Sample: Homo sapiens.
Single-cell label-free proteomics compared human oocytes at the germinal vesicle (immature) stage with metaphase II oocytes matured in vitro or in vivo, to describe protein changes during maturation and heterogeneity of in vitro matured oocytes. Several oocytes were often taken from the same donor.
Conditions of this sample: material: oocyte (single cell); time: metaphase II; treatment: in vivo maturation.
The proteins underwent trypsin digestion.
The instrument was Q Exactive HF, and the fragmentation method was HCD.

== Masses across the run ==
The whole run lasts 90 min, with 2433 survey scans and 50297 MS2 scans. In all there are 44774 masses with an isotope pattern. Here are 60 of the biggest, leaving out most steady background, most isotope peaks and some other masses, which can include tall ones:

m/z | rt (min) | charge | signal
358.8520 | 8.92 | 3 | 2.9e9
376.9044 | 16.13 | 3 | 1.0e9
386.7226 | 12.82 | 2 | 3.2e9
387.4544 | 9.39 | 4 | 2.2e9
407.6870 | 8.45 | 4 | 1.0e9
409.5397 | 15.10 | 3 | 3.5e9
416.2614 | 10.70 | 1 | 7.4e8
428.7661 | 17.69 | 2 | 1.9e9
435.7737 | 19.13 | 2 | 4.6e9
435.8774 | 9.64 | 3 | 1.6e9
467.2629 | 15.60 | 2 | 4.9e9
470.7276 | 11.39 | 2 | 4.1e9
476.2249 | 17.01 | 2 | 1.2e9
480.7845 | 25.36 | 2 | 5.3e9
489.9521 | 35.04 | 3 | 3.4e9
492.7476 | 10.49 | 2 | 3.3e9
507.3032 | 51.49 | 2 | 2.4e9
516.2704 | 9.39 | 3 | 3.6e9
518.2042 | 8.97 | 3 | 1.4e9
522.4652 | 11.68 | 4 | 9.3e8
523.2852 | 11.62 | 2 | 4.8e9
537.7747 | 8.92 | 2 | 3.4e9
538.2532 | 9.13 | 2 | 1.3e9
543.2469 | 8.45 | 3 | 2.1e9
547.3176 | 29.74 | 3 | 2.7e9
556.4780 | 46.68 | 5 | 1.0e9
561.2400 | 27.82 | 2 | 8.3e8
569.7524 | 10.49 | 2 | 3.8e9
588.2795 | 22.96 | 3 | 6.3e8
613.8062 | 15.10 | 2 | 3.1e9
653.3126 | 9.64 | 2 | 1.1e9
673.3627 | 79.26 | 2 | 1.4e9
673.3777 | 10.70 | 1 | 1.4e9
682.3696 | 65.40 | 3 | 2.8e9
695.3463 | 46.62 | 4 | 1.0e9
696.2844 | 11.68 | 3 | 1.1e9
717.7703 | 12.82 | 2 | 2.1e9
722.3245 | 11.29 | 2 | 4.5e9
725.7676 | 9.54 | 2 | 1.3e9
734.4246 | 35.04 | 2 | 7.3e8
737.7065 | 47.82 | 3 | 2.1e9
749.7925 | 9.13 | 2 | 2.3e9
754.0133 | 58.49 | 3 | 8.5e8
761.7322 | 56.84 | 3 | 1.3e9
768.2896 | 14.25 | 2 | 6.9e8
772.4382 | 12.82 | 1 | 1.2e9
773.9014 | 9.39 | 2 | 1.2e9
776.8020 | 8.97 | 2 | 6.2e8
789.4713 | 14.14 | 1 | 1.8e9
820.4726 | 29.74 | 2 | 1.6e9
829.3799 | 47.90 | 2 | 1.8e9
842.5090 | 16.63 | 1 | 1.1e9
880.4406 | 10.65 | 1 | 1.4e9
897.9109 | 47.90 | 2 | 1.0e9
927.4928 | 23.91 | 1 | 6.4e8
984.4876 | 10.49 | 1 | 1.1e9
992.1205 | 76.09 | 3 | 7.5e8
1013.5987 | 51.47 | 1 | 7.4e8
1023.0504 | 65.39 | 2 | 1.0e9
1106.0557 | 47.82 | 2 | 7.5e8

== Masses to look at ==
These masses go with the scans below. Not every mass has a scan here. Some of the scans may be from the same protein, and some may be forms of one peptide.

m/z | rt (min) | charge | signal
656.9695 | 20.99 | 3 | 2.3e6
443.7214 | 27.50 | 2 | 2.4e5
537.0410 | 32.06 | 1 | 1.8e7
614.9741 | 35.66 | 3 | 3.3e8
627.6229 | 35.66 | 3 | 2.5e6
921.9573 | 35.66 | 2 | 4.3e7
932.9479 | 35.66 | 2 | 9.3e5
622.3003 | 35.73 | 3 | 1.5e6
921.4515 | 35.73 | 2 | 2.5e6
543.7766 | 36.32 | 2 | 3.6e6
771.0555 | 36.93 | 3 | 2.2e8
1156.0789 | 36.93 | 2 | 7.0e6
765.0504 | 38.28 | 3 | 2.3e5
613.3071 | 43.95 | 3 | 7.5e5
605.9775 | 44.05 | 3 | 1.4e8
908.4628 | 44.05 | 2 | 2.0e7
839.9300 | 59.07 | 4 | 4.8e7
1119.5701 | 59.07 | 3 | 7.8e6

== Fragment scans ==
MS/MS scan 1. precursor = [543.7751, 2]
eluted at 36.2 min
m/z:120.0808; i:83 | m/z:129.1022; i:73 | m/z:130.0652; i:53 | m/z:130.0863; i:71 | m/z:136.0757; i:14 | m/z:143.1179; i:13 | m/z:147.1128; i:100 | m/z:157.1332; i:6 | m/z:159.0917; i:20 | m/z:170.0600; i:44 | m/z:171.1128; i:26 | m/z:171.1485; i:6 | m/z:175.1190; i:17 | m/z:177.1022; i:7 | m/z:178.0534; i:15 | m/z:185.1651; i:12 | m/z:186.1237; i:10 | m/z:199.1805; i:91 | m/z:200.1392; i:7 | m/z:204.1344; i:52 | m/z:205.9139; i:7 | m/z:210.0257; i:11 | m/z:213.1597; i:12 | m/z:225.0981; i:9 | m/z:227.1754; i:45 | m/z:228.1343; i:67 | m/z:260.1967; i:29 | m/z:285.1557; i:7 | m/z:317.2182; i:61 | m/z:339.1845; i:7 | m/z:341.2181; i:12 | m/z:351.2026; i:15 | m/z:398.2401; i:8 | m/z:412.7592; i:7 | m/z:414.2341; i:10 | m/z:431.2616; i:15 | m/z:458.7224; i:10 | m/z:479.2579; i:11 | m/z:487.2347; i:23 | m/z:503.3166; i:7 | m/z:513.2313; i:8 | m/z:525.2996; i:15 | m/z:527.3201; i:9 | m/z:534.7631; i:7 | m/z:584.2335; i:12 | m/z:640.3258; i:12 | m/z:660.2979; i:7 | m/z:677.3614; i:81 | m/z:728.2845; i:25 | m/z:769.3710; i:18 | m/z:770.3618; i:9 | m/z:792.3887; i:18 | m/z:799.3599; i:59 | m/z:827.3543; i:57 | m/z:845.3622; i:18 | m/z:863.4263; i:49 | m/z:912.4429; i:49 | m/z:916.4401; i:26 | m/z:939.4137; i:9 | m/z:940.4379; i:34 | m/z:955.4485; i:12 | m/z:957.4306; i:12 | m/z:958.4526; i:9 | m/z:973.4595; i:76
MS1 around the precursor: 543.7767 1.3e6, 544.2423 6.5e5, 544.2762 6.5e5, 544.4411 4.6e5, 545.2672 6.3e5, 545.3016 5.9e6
Explained peaks: 147.1128 = y1; 260.1967 = y2; 503.3166 = y5; 640.3258 = y6; 769.3710 = y7; 916.4401 = y8; 458.7224 = y8(2+); 973.4595 = y9; 487.2347 = y9(2+); 171.1128 = b2; 584.2335 = b5; 728.2845 = b7; 827.3543 = b8; 940.4379 = b9; 129.1022 = y1-18; 130.0863 = y1-17; 955.4485 = y9-18; 143.1179 = a2; 799.3599 = a8; 912.4429 = a9; 120.0808 = imm. F
Likeliest peptide: LGFEDGSVLK and a sodium ion in place of a proton (+21.982 Da), position not fixed by the fragments, 0.90

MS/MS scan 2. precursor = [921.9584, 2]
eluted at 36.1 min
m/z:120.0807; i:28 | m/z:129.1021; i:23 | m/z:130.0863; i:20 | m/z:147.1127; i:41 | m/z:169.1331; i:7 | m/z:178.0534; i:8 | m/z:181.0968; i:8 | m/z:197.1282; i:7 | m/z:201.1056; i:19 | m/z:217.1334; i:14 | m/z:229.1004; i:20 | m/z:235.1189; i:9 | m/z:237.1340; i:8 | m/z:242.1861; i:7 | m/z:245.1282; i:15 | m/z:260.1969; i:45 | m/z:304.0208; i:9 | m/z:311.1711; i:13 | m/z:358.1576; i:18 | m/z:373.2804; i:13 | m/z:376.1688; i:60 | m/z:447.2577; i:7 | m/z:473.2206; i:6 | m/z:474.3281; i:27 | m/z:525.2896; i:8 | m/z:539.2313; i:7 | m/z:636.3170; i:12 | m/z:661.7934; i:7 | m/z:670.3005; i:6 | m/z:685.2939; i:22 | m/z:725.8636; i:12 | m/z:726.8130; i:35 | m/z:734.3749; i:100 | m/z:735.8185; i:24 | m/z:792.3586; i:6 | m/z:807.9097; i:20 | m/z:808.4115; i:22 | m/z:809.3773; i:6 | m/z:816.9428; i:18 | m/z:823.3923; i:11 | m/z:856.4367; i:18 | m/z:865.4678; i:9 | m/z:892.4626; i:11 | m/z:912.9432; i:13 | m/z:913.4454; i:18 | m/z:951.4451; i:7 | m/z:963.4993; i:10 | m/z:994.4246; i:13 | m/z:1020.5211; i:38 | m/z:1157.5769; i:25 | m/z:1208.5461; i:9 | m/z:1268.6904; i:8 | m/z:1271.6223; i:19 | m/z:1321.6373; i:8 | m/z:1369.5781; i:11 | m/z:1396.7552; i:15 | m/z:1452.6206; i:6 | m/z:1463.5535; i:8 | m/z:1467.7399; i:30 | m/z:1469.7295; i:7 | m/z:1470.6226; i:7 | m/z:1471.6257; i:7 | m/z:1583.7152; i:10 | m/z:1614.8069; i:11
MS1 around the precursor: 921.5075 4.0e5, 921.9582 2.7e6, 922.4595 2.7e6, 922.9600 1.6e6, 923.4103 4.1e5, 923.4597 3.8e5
Explained peaks: 147.1127 = y1; 260.1969 = y2; 373.2804 = y3; 474.3281 = y4; 892.4626 = y8; 963.4993 = y9; 1020.5211 = y10; 1157.5769 = y11; 1271.6223 = y12; 636.3170 = y12(2+); 1467.7399 = y14; 734.3749 = y14(2+); 1614.8069 = y15; 807.9097 = y15(2+); 856.4367 = y16(2+); 229.1004 = b2; 376.1688 = b3; 473.2206 = b4; 823.3923 = b7; 951.4451 = b9; 1369.5781 = b13; 685.2939 = b13(2+); 1470.6226 = b14; 735.8185 = b14(2+); 1583.7152 = b15; 792.3586 = b15(2+); 129.1021 = y1-18; 130.0863 = y1-17; 242.1861 = y2-18; 725.8636 = y14-17(2+); 358.1576 = b3-18; 1452.6206 = b14-18; 726.8130 = b14-18(2+); 201.1056 = a2; 912.9432 = prec-18(2+); 913.4454 = prec-17(2+); 169.1331 = int(PV-28); 197.1282 = int(PV); 217.1334 = int(PF-28); 245.1282 = int(PF); 311.1711 = int(PVN); 120.0807 = imm. F; 808.4115 = y15(2+) M+1; 1471.6257 = b14 M+1
Likeliest peptide: MPFPVNHGASSEDTLLK, 0.99

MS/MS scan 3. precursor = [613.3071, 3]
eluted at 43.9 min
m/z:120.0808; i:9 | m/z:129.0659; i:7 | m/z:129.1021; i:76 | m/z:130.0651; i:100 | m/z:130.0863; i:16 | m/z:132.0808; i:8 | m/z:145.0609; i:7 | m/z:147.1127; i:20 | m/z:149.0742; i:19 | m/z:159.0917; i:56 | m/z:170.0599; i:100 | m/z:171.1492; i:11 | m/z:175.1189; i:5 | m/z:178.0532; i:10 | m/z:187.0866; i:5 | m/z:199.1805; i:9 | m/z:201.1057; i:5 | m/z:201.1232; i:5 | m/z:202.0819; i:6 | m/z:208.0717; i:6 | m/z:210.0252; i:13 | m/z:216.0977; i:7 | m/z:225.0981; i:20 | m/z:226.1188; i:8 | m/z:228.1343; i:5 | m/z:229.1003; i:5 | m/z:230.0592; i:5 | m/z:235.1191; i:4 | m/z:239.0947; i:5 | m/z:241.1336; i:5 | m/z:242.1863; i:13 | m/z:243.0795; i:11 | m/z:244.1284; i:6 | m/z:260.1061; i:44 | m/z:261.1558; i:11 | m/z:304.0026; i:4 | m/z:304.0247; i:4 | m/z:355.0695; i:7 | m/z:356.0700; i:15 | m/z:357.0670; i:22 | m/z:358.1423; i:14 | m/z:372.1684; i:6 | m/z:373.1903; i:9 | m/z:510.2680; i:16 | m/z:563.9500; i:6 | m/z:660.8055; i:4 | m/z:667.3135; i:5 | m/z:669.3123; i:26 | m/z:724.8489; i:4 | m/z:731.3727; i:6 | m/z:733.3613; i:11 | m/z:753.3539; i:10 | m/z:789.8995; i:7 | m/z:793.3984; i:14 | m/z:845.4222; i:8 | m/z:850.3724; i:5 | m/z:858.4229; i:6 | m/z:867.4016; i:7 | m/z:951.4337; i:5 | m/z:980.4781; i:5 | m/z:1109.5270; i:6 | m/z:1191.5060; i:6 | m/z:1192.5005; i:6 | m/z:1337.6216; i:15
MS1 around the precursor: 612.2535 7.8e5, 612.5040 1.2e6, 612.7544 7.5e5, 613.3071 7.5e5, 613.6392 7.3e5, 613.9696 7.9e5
Explained peaks: 147.1127 = y1; 261.1558 = y2; 753.3539 = y6; 867.4016 = y7; 980.4781 = y8; 1109.5270 = y9; 1337.6216 = y11; 669.3123 = y11(2+); 733.3613 = y12(2+); 789.8995 = y13(2+); 260.1061 = b2; 373.1903 = b3; 858.4229 = b7; 667.3135 = b11(2+); 129.1021 = y1-18; 130.0863 = y1-17; 244.1284 = y2-17; 850.3724 = y7-17; 660.8055 = y11-17(2+); 724.8489 = y12-17(2+); 845.4222 = y14-17(2+); 243.0795 = b2-17; 358.1423 = int(PME)
Likeliest peptide: MQLKPMEINPEMLNK, carrying a sodium ion in place of a proton (+21.982 Da) at an undetermined site, 0.90

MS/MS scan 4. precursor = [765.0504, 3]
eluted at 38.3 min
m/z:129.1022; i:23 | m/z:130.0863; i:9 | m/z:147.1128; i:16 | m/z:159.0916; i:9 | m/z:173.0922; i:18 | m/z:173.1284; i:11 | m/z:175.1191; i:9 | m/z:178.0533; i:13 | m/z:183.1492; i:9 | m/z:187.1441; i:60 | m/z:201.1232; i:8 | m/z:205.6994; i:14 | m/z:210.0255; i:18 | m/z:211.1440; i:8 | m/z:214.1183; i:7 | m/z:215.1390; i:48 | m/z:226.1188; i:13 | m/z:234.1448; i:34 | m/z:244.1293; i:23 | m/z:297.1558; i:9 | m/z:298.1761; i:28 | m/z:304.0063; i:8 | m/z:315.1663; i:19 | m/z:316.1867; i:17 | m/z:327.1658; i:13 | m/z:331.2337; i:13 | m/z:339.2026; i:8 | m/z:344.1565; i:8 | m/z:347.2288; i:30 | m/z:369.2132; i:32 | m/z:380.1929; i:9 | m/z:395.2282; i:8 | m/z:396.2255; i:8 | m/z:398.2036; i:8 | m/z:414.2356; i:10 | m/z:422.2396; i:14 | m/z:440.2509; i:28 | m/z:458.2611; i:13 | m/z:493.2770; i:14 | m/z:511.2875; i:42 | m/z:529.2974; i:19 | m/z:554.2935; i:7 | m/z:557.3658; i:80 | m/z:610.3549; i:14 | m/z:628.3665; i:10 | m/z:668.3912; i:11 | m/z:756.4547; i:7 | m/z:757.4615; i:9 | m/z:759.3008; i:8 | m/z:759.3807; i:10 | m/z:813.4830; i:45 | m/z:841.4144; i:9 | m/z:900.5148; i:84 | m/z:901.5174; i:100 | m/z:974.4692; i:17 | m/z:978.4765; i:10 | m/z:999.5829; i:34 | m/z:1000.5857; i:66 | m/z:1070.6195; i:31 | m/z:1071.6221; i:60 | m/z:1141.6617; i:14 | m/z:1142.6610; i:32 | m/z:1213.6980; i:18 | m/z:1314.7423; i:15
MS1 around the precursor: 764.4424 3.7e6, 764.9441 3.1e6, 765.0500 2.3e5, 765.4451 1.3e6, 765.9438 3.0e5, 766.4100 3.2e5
Explained peaks: 147.1128 = y1; 244.1293 = y2; 841.4144 = y8; 978.4765 = y9; 129.1022 = y1-18; 130.0863 = y1-17; 226.1188 = y2-18; 759.3807 = prec-17(3+)
Likeliest peptide: QTIGNSC(cam)GTIGLIHAVANNQD(-h2o)K, 0.30

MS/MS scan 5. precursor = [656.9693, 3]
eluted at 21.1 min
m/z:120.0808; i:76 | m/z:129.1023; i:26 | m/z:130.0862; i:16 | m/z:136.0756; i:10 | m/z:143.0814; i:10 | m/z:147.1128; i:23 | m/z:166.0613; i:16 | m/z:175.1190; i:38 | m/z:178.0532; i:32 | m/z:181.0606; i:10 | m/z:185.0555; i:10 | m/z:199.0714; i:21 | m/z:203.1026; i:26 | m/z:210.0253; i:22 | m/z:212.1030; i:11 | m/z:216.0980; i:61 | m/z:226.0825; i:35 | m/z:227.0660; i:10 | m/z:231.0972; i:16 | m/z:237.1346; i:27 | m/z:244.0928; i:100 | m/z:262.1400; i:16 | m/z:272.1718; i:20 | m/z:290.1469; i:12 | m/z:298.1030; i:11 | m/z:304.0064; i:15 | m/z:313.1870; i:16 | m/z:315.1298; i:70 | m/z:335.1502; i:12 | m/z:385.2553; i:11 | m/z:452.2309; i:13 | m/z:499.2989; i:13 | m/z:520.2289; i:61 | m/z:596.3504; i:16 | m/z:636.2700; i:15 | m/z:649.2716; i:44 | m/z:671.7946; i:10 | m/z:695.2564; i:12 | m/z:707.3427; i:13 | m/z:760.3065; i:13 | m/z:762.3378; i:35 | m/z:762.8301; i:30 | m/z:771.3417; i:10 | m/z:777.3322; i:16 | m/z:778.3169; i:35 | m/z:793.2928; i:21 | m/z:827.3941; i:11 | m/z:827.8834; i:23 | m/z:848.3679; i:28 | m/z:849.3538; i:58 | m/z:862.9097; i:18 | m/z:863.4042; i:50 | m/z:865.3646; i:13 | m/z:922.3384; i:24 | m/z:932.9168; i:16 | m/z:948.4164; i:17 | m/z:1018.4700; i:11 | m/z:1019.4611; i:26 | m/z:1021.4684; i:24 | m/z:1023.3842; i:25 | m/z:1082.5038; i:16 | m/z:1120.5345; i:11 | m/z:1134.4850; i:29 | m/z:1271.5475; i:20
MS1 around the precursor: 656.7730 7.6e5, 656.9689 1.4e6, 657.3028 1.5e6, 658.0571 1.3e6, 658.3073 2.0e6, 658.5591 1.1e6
Explained peaks: 175.1190 = y1; 335.1502 = y2; 520.2289 = y4; 649.2716 = y5; 778.3169 = y6; 849.3538 = y7; 948.4164 = y8; 1019.4611 = y9; 1134.4850 = y10; 1271.5475 = y11; 636.2700 = y11(2+); 671.7946 = y12(2+); 771.3417 = y14(2+); 827.8834 = y15(2+); 863.4042 = y16(2+); 244.0928 = b2; 315.1298 = b3; 1021.4684 = b10; 1120.5345 = b11; 760.3065 = y6-18; 762.3378 = y14-18(2+); 762.8301 = y14-17(2+); 226.0825 = b2-18; 227.0660 = b2-17; 298.1030 = b3-17; 216.0980 = a2; 143.0814 = int(AA); 313.1870 = int(AIQ)
Likeliest peptide: NEAIQAAHDAVAQ(deam)EGQC(cam)R, 0.95

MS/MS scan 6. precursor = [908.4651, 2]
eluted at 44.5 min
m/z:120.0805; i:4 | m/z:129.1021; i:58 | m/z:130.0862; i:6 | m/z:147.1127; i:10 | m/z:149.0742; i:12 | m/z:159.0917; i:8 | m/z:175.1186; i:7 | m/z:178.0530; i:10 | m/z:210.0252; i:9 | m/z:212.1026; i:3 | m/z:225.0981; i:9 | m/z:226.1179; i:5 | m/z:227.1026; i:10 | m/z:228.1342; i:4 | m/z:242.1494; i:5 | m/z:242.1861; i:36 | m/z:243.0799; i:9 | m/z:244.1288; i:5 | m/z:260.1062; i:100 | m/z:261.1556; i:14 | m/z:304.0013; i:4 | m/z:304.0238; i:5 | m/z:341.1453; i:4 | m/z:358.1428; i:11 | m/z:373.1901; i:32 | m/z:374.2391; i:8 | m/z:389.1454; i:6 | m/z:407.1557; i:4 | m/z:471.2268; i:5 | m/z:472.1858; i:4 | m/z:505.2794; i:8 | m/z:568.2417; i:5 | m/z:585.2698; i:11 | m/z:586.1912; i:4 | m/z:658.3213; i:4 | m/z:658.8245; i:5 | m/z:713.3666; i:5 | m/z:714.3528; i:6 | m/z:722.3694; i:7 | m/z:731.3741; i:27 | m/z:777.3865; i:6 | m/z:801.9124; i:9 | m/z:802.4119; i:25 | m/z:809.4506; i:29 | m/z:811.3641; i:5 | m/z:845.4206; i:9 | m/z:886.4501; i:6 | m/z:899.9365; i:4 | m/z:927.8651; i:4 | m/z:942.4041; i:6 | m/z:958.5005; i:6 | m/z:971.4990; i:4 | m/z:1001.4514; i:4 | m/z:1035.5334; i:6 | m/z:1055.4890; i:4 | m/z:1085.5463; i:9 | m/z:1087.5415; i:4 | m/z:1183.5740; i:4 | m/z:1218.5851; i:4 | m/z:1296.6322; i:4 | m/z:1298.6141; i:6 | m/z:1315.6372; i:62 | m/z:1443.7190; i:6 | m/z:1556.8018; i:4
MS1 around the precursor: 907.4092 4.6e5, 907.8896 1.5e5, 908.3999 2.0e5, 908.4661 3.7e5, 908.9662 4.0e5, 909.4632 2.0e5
Compared with scan 3, this peptide measures about 21.98 Da lighter. Shared peaks include scan 3's b2, b3, y1 and y2. Moved by the same mass: that scan's y6 to 731.3741, y7 to 845.4206, y8 to 958.5005, y9 to 1087.5415, y11 to 1315.6372.
Explained peaks: 147.1127 = y1; 261.1556 = y2; 374.2391 = y3; 505.2794 = y4; 731.3741 = y6; 845.4206 = y7; 958.5005 = y8; 1087.5415 = y9; 1218.5851 = y10; 1315.6372 = y11; 658.3213 = y11(2+); 1443.7190 = y12; 722.3694 = y12(2+); 1556.8018 = y13; 260.1062 = b2; 373.1901 = b3; 971.4990 = b8; 1085.5463 = b9; 129.1021 = y1-18; 130.0862 = y1-17; 244.1288 = y2-17; 713.3666 = y6-18; 714.3528 = y6-17; 1298.6141 = y11-17; 243.0799 = b2-17; 212.1026 = int(NP); 227.1026 = int(PE); 228.1342 = int(IN); 242.1494 = int(QL); 242.1861 = int(LK); 341.1453 = int(NPE); 358.1428 = int(PME); 471.2268 = int(PMEI); 472.1858 = int(NPEM); 585.2698 = int(PMEIN); 658.8245 = y11(2+) M+1
Likeliest peptide: MQLKPMEINPEMLNK, 0.99

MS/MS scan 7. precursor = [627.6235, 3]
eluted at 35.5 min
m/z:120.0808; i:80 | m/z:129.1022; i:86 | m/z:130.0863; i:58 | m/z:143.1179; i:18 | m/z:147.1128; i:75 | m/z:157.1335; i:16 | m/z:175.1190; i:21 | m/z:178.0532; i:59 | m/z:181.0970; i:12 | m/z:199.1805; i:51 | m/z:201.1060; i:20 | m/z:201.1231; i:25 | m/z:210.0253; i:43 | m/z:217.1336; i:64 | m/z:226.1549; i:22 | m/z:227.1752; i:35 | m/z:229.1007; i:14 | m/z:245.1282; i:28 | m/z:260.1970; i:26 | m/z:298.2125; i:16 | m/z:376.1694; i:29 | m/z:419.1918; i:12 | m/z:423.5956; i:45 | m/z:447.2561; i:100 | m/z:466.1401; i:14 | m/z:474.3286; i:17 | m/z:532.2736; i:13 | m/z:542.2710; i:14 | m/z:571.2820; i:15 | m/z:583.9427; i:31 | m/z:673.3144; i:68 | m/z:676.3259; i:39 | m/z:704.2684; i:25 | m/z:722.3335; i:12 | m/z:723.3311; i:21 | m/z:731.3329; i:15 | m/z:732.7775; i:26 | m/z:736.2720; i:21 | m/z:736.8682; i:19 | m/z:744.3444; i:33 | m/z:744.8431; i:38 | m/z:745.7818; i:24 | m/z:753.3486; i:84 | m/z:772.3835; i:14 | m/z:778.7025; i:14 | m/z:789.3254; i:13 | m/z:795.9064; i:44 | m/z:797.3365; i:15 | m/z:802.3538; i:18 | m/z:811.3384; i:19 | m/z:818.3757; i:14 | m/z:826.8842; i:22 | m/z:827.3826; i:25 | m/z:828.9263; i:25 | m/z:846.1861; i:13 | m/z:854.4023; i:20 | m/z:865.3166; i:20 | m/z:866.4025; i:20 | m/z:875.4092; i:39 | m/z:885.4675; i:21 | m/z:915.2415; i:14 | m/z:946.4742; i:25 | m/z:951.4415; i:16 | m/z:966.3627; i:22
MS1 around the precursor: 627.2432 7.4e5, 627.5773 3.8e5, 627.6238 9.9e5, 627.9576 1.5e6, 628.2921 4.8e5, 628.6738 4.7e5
Explained peaks: 147.1128 = y1; 260.1970 = y2; 474.3286 = y4; 753.3486 = y14(2+); 826.8842 = y15(2+); 875.4092 = y16(2+); 583.9427 = y16(3+); 229.1007 = b2; 376.1694 = b3; 704.2684 = b13(2+); 811.3384 = b15(2+); 129.1022 = y1-18; 130.0863 = y1-17; 744.3444 = y14-18(2+); 744.8431 = y14-17(2+); 818.3757 = y15-17(2+); 866.4025 = y16-18(2+); 745.7818 = b14-18(2+); 201.1060 = a2; 120.0808 = imm. F; 827.3826 = y15(2+) M+1
Likeliest peptide: MPFPVNHGASSEDTLLK plus a calcium ion in place of two protons (+37.947 Da), site not determined, 0.40

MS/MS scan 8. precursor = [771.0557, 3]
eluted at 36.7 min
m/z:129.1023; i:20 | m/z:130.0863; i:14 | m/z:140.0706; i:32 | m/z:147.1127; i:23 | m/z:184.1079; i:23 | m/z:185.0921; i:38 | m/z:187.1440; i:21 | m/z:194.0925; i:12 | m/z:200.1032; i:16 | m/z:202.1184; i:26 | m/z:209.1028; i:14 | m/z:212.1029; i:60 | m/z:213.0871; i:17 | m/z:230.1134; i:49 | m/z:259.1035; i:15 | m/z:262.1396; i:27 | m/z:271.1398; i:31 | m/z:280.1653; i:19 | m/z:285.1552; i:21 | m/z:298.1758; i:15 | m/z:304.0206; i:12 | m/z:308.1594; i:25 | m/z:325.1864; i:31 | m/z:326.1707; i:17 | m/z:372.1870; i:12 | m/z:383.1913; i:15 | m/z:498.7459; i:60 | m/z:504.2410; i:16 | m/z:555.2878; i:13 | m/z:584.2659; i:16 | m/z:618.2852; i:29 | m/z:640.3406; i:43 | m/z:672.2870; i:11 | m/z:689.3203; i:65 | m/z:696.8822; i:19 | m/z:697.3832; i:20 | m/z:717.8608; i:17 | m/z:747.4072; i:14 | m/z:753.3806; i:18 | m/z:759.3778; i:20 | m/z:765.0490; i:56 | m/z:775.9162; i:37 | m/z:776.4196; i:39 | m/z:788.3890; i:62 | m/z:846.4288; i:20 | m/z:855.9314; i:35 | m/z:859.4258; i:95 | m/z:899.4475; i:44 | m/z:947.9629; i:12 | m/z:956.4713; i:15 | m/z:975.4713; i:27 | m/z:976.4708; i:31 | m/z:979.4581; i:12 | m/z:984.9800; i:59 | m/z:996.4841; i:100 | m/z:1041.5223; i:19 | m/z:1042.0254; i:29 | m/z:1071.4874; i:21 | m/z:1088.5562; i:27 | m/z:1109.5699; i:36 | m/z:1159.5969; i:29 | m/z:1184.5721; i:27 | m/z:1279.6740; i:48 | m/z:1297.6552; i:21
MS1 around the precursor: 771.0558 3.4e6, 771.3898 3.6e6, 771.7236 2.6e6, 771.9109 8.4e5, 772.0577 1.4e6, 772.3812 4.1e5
Explained peaks: 147.1127 = y1; 262.1396 = y2; 504.2410 = y4; 618.2852 = y5; 689.3203 = y6; 788.3890 = y7; 859.4258 = y8; 996.4841 = y9; 498.7459 = y9(2+); 1109.5699 = y10; 555.2878 = y10(2+); 1279.6740 = y12; 640.3406 = y12(2+); 696.8822 = y13(2+); 747.4072 = y14(2+); 775.9162 = y15(2+); 855.9314 = y16(2+); 899.4475 = y17(2+); 956.4713 = y18(2+); 984.9800 = y19(2+); 1041.5223 = y20(2+); 230.1134 = b2; 129.1023 = y1-18; 130.0863 = y1-17; 372.1870 = y3-18; 979.4581 = y9-17; 947.9629 = y18-17(2+); 976.4708 = y19-17(2+); 212.1029 = b2-18; 213.0871 = b2-17; 325.1864 = b3-18; 326.1707 = b3-17; 383.1913 = b4-17; 584.2659 = b6-17; 1071.4874 = b11-18; 1184.5721 = b12-18; 1297.6552 = b13-18; 717.8608 = b14-18(2+); 753.3806 = b15-18(2+); 202.1184 = a2; 765.0490 = prec-18(3+); 209.1028 = int(HA); 259.1035 = int(GNS); 285.1552 = int(IGN); 697.3832 = y13(2+) M+1; 776.4196 = y15(2+) M+1; 1042.0254 = y20(2+) M+1
Likeliest peptide: QTIGNSC(cam)GTIGLIHAVANNQDK, 0.99

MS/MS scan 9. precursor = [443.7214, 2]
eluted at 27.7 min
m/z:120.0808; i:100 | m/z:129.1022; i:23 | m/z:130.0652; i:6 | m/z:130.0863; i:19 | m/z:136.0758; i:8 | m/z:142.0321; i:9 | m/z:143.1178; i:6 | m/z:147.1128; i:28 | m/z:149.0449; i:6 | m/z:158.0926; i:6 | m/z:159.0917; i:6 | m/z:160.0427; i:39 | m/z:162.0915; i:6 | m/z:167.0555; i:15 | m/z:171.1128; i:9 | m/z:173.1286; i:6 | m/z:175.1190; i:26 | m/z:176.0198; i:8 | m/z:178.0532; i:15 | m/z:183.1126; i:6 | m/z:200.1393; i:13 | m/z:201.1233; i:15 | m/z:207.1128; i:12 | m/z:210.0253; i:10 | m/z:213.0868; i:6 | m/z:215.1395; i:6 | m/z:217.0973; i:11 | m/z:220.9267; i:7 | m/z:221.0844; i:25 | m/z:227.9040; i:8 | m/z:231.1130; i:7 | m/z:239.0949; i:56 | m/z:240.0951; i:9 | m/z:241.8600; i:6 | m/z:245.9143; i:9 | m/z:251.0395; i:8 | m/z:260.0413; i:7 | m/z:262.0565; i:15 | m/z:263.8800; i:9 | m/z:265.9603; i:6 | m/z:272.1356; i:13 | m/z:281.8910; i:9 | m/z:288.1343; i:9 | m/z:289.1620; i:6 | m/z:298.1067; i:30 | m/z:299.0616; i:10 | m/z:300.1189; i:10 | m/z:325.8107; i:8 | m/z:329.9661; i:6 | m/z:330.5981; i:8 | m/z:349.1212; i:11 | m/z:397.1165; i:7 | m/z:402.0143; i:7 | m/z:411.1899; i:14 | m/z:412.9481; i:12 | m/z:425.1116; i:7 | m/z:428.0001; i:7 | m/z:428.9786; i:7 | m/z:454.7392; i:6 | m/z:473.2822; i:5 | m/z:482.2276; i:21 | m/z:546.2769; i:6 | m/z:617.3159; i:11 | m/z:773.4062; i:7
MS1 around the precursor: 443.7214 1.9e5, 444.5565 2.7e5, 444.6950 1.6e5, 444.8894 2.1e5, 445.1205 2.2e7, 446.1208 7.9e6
Explained peaks: 147.1128 = y1; 298.1067 = y2; 411.1899 = y3; 482.2276 = y4; 129.1022 = y1-18; 130.0863 = y1-17; 217.0973 = b2-18; 288.1343 = b3-18; 207.1128 = a2; 120.0808 = imm. F
Likeliest peptide: FSAVALC(triox)K, 0.90

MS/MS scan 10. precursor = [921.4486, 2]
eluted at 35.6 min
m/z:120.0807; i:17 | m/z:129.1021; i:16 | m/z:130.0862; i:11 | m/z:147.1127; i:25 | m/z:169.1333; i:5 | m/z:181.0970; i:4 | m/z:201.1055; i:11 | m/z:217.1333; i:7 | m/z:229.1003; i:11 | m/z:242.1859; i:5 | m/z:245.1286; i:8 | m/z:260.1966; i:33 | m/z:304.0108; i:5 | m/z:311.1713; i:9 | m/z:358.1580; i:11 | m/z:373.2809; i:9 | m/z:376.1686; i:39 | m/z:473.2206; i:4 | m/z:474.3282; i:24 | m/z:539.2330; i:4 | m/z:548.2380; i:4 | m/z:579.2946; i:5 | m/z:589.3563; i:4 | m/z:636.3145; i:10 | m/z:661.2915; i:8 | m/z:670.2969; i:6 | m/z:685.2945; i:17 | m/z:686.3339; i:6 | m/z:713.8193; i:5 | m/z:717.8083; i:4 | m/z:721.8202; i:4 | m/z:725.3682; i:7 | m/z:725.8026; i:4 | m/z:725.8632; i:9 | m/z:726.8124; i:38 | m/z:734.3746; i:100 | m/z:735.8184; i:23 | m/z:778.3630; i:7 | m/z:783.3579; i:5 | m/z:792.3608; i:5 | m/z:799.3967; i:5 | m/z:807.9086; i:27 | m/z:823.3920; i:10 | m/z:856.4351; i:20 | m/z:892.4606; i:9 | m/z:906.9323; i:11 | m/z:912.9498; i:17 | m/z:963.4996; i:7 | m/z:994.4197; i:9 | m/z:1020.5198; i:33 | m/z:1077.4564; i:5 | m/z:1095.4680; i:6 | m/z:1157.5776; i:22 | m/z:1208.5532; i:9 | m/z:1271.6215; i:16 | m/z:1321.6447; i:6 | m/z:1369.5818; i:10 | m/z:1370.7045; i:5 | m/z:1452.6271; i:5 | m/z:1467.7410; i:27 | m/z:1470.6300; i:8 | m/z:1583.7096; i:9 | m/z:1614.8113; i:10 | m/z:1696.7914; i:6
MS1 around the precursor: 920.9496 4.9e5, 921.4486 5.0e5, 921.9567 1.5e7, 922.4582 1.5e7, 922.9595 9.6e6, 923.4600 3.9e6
Explained peaks: nothing assigned
Likeliest peptide: unassigned

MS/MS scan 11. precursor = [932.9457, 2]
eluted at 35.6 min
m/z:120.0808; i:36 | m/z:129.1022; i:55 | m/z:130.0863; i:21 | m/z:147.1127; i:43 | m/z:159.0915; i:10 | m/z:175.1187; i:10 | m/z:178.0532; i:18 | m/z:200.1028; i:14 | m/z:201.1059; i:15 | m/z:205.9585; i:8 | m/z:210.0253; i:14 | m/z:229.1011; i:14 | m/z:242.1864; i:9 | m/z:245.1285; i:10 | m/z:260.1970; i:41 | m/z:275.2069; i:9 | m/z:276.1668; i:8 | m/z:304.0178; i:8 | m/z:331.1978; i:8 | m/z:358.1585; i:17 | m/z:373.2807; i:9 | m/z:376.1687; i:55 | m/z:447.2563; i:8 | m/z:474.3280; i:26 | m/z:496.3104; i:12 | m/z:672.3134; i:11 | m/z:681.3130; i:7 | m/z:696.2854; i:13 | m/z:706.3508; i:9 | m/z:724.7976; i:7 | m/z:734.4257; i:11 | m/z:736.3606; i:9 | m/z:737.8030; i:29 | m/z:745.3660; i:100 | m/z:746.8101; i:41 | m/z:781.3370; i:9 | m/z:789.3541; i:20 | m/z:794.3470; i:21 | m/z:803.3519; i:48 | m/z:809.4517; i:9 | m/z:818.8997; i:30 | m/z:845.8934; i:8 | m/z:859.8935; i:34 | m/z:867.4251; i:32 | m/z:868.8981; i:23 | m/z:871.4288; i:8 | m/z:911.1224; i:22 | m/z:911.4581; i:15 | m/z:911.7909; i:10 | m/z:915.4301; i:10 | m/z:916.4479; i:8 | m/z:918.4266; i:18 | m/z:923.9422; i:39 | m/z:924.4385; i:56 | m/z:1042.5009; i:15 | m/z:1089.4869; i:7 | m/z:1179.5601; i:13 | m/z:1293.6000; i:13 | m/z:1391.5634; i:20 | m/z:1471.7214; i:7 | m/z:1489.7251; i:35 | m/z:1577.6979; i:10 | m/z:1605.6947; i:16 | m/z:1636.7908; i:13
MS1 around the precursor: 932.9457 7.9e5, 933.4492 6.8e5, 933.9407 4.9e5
Compared with scan 2, this peptide measures about 21.97 Da heavier. Shared peaks include that scan's b2, b3, y1, y2, y3 and y4. Moved by the same mass, divided by the ion's charge: scan 2's b13 to 1391.5634, b13(2+) to 696.2854, b14(2+) to 746.8101, b15 to 1605.6947, b15(2+) to 803.3519.
Explained peaks: 147.1127 = y1; 260.1970 = y2; 373.2807 = y3; 474.3280 = y4; 1042.5009 = y10; 1179.5601 = y11; 1293.6000 = y12; 1489.7251 = y14; 745.3660 = y14(2+); 1636.7908 = y15; 818.8997 = y15(2+); 867.4251 = y16(2+); 229.1011 = b2; 376.1687 = b3; 1391.5634 = b13; 696.2854 = b13(2+); 746.8101 = b14(2+); 1605.6947 = b15; 803.3519 = b15(2+); 859.8935 = b16(2+); 129.1022 = y1-18; 130.0863 = y1-17; 242.1864 = y2-18; 1471.7214 = y14-18; 736.3606 = y14-18(2+); 358.1585 = b3-18; 737.8030 = b14-18(2+); 794.3470 = b15-18(2+); 201.1059 = a2; 1577.6979 = a15; 923.9422 = prec-18(2+); 924.4385 = prec-17(2+); 245.1285 = int(PF); 120.0808 = imm. F
Likeliest peptide: MPFPVNHGASSEDTLLK, carrying a sodium ion in place of a proton (+21.982 Da) at an undetermined site, 0.90

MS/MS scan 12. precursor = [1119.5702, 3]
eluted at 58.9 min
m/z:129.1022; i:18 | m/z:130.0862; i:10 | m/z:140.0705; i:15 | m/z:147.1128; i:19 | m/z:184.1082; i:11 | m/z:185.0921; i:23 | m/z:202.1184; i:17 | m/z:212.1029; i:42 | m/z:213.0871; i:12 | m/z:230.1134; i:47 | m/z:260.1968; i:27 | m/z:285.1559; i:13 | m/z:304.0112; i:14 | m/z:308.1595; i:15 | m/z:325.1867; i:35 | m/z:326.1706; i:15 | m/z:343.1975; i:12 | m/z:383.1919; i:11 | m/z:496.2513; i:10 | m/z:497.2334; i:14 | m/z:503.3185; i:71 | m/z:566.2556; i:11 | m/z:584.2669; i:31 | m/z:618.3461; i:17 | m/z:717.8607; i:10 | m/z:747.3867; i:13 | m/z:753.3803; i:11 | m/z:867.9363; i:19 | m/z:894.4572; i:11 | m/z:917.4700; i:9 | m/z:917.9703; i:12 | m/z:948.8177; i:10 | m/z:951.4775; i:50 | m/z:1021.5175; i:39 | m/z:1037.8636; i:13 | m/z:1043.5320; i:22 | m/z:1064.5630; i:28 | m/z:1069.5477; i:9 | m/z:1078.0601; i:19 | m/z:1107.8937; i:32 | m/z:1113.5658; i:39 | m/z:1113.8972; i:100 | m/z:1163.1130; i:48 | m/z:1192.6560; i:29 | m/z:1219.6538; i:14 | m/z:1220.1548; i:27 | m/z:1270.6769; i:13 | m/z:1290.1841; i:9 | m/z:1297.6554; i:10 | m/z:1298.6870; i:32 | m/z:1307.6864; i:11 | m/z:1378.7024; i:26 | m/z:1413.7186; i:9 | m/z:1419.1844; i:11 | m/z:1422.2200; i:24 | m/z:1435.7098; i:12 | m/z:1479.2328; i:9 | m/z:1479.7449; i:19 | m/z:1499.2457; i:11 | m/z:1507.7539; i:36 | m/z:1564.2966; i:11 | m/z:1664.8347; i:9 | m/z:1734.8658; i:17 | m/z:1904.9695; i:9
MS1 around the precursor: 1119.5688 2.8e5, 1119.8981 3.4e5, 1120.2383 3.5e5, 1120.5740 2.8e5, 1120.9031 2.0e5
Relative to scan 8, this peptide measures about 1045.54 Da heavier. Recurring here: that scan's b2 and y1. Moved by the same mass, divided by the ion's charge: scan 8's y2 to 1307.6864 (y12 here), y6 to 1734.8658 (y16 here), y8 to 1904.9695 (y18 here), y9(2+) to 1021.5175 (y19(2+) here), y10(2+) to 1078.0601 (y20(2+) here).
Explained peaks: 147.1128 = y1; 260.1968 = y2; 503.3185 = y5; 618.3461 = y6; 747.3867 = y7; 894.4572 = y8; 951.4775 = y9; 1064.5630 = y10; 1192.6560 = y11; 1307.6864 = y12; 1734.8658 = y16; 867.9363 = y16(2+); 917.4700 = y17(2+); 1904.9695 = y18; 1021.5175 = y19(2+); 1078.0601 = y20(2+); 1163.1130 = y22(2+); 1219.6538 = y23(2+); 1298.6870 = y25(2+); 1378.7024 = y26(2+); 1422.2200 = y27(2+); 1479.2328 = y28(2+); 1507.7539 = y29(2+); 1564.2966 = y30(2+); 230.1134 = b2; 343.1975 = b3; 129.1022 = y1-18; 130.0862 = y1-17; 1069.5477 = y20-17(2+); 1290.1841 = y25-17(2+); 1413.7186 = y27-17(2+); 1499.2457 = y29-17(2+); 212.1029 = b2-18; 213.0871 = b2-17; 325.1867 = b3-18; 326.1706 = b3-17; 383.1919 = b4-17; 496.2513 = b5-18; 497.2334 = b5-17; 584.2669 = b6-17; 1297.6554 = b13-18; 1435.7098 = b14-17; 717.8607 = b14-18(2+); 753.3803 = b15-18(2+); 1419.1844 = b27-17(2+); 202.1184 = a2; 1113.5658 = prec-18(3+); 1113.8972 = prec-17(3+); 285.1559 = int(IGN); 917.9703 = y17(2+) M+1; 1220.1548 = y23(2+) M+1; 1479.7449 = y28(2+) M+1
Likeliest peptide: QTIGNSC(cam)GTIGLIHAVANNQDKLGFEDGSVLK, 0.99

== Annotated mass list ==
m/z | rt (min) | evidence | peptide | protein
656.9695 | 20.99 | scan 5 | NEAIQAAHDAVAQ(deam)EGQC(cam)R | UCHL1
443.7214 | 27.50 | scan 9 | FSAVALC(triox)K | UCHL1
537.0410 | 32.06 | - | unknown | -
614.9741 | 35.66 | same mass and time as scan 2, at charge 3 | MPFPVNHGASSEDTLLK | UCHL1
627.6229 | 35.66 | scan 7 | MPFPVNHGASSEDTLLK with a calcium ion in place of two protons (+37.947 Da) (unlocalised) (only a guess) | UCHL1, if the peptide is right
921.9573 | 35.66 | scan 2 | MPFPVNHGASSEDTLLK | UCHL1
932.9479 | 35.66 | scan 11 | MPFPVNHGASSEDTLLK + a sodium ion in place of a proton (+21.982 Da) (site open) | UCHL1
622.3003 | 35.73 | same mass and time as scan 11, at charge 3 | MPFPVNHGASSEDTLLK and a sodium ion in place of a proton (+21.982 Da), position not fixed by the fragments | UCHL1
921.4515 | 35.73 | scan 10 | unknown | -
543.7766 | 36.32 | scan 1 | LGFEDGSVLK + a sodium ion in place of a proton (+21.982 Da) (site open) | UCHL1
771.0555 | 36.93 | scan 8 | QTIGNSC(cam)GTIGLIHAVANNQDK | UCHL1
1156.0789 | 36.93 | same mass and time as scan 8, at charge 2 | QTIGNSC(cam)GTIGLIHAVANNQDK | UCHL1
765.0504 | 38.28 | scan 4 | QTIGNSC(cam)GTIGLIHAVANNQD(-h2o)K (only a guess) | UCHL1, if the peptide is right
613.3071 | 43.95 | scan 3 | MQLKPMEINPEMLNK with a sodium ion in place of a proton (+21.982 Da) (unlocalised) | UCHL1
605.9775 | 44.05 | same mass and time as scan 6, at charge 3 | MQLKPMEINPEMLNK | UCHL1
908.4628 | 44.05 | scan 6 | MQLKPMEINPEMLNK | UCHL1
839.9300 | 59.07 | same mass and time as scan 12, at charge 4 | QTIGNSC(cam)GTIGLIHAVANNQDKLGFEDGSVLK | UCHL1
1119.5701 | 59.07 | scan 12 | QTIGNSC(cam)GTIGLIHAVANNQDKLGFEDGSVLK | UCHL1

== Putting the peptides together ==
- Scans 1, 2, 3, 5, 6, 8, 9, 11 and 12: 7 peptides of Ubiquitin carboxyl-terminal hydrolase isozyme L1 (UCHL1, P09936). These scans cover residues 1-15, 84-115, 136-153, 179-195 and 214-221 of its 223 residues. Scans 4 and 7 may belong here too.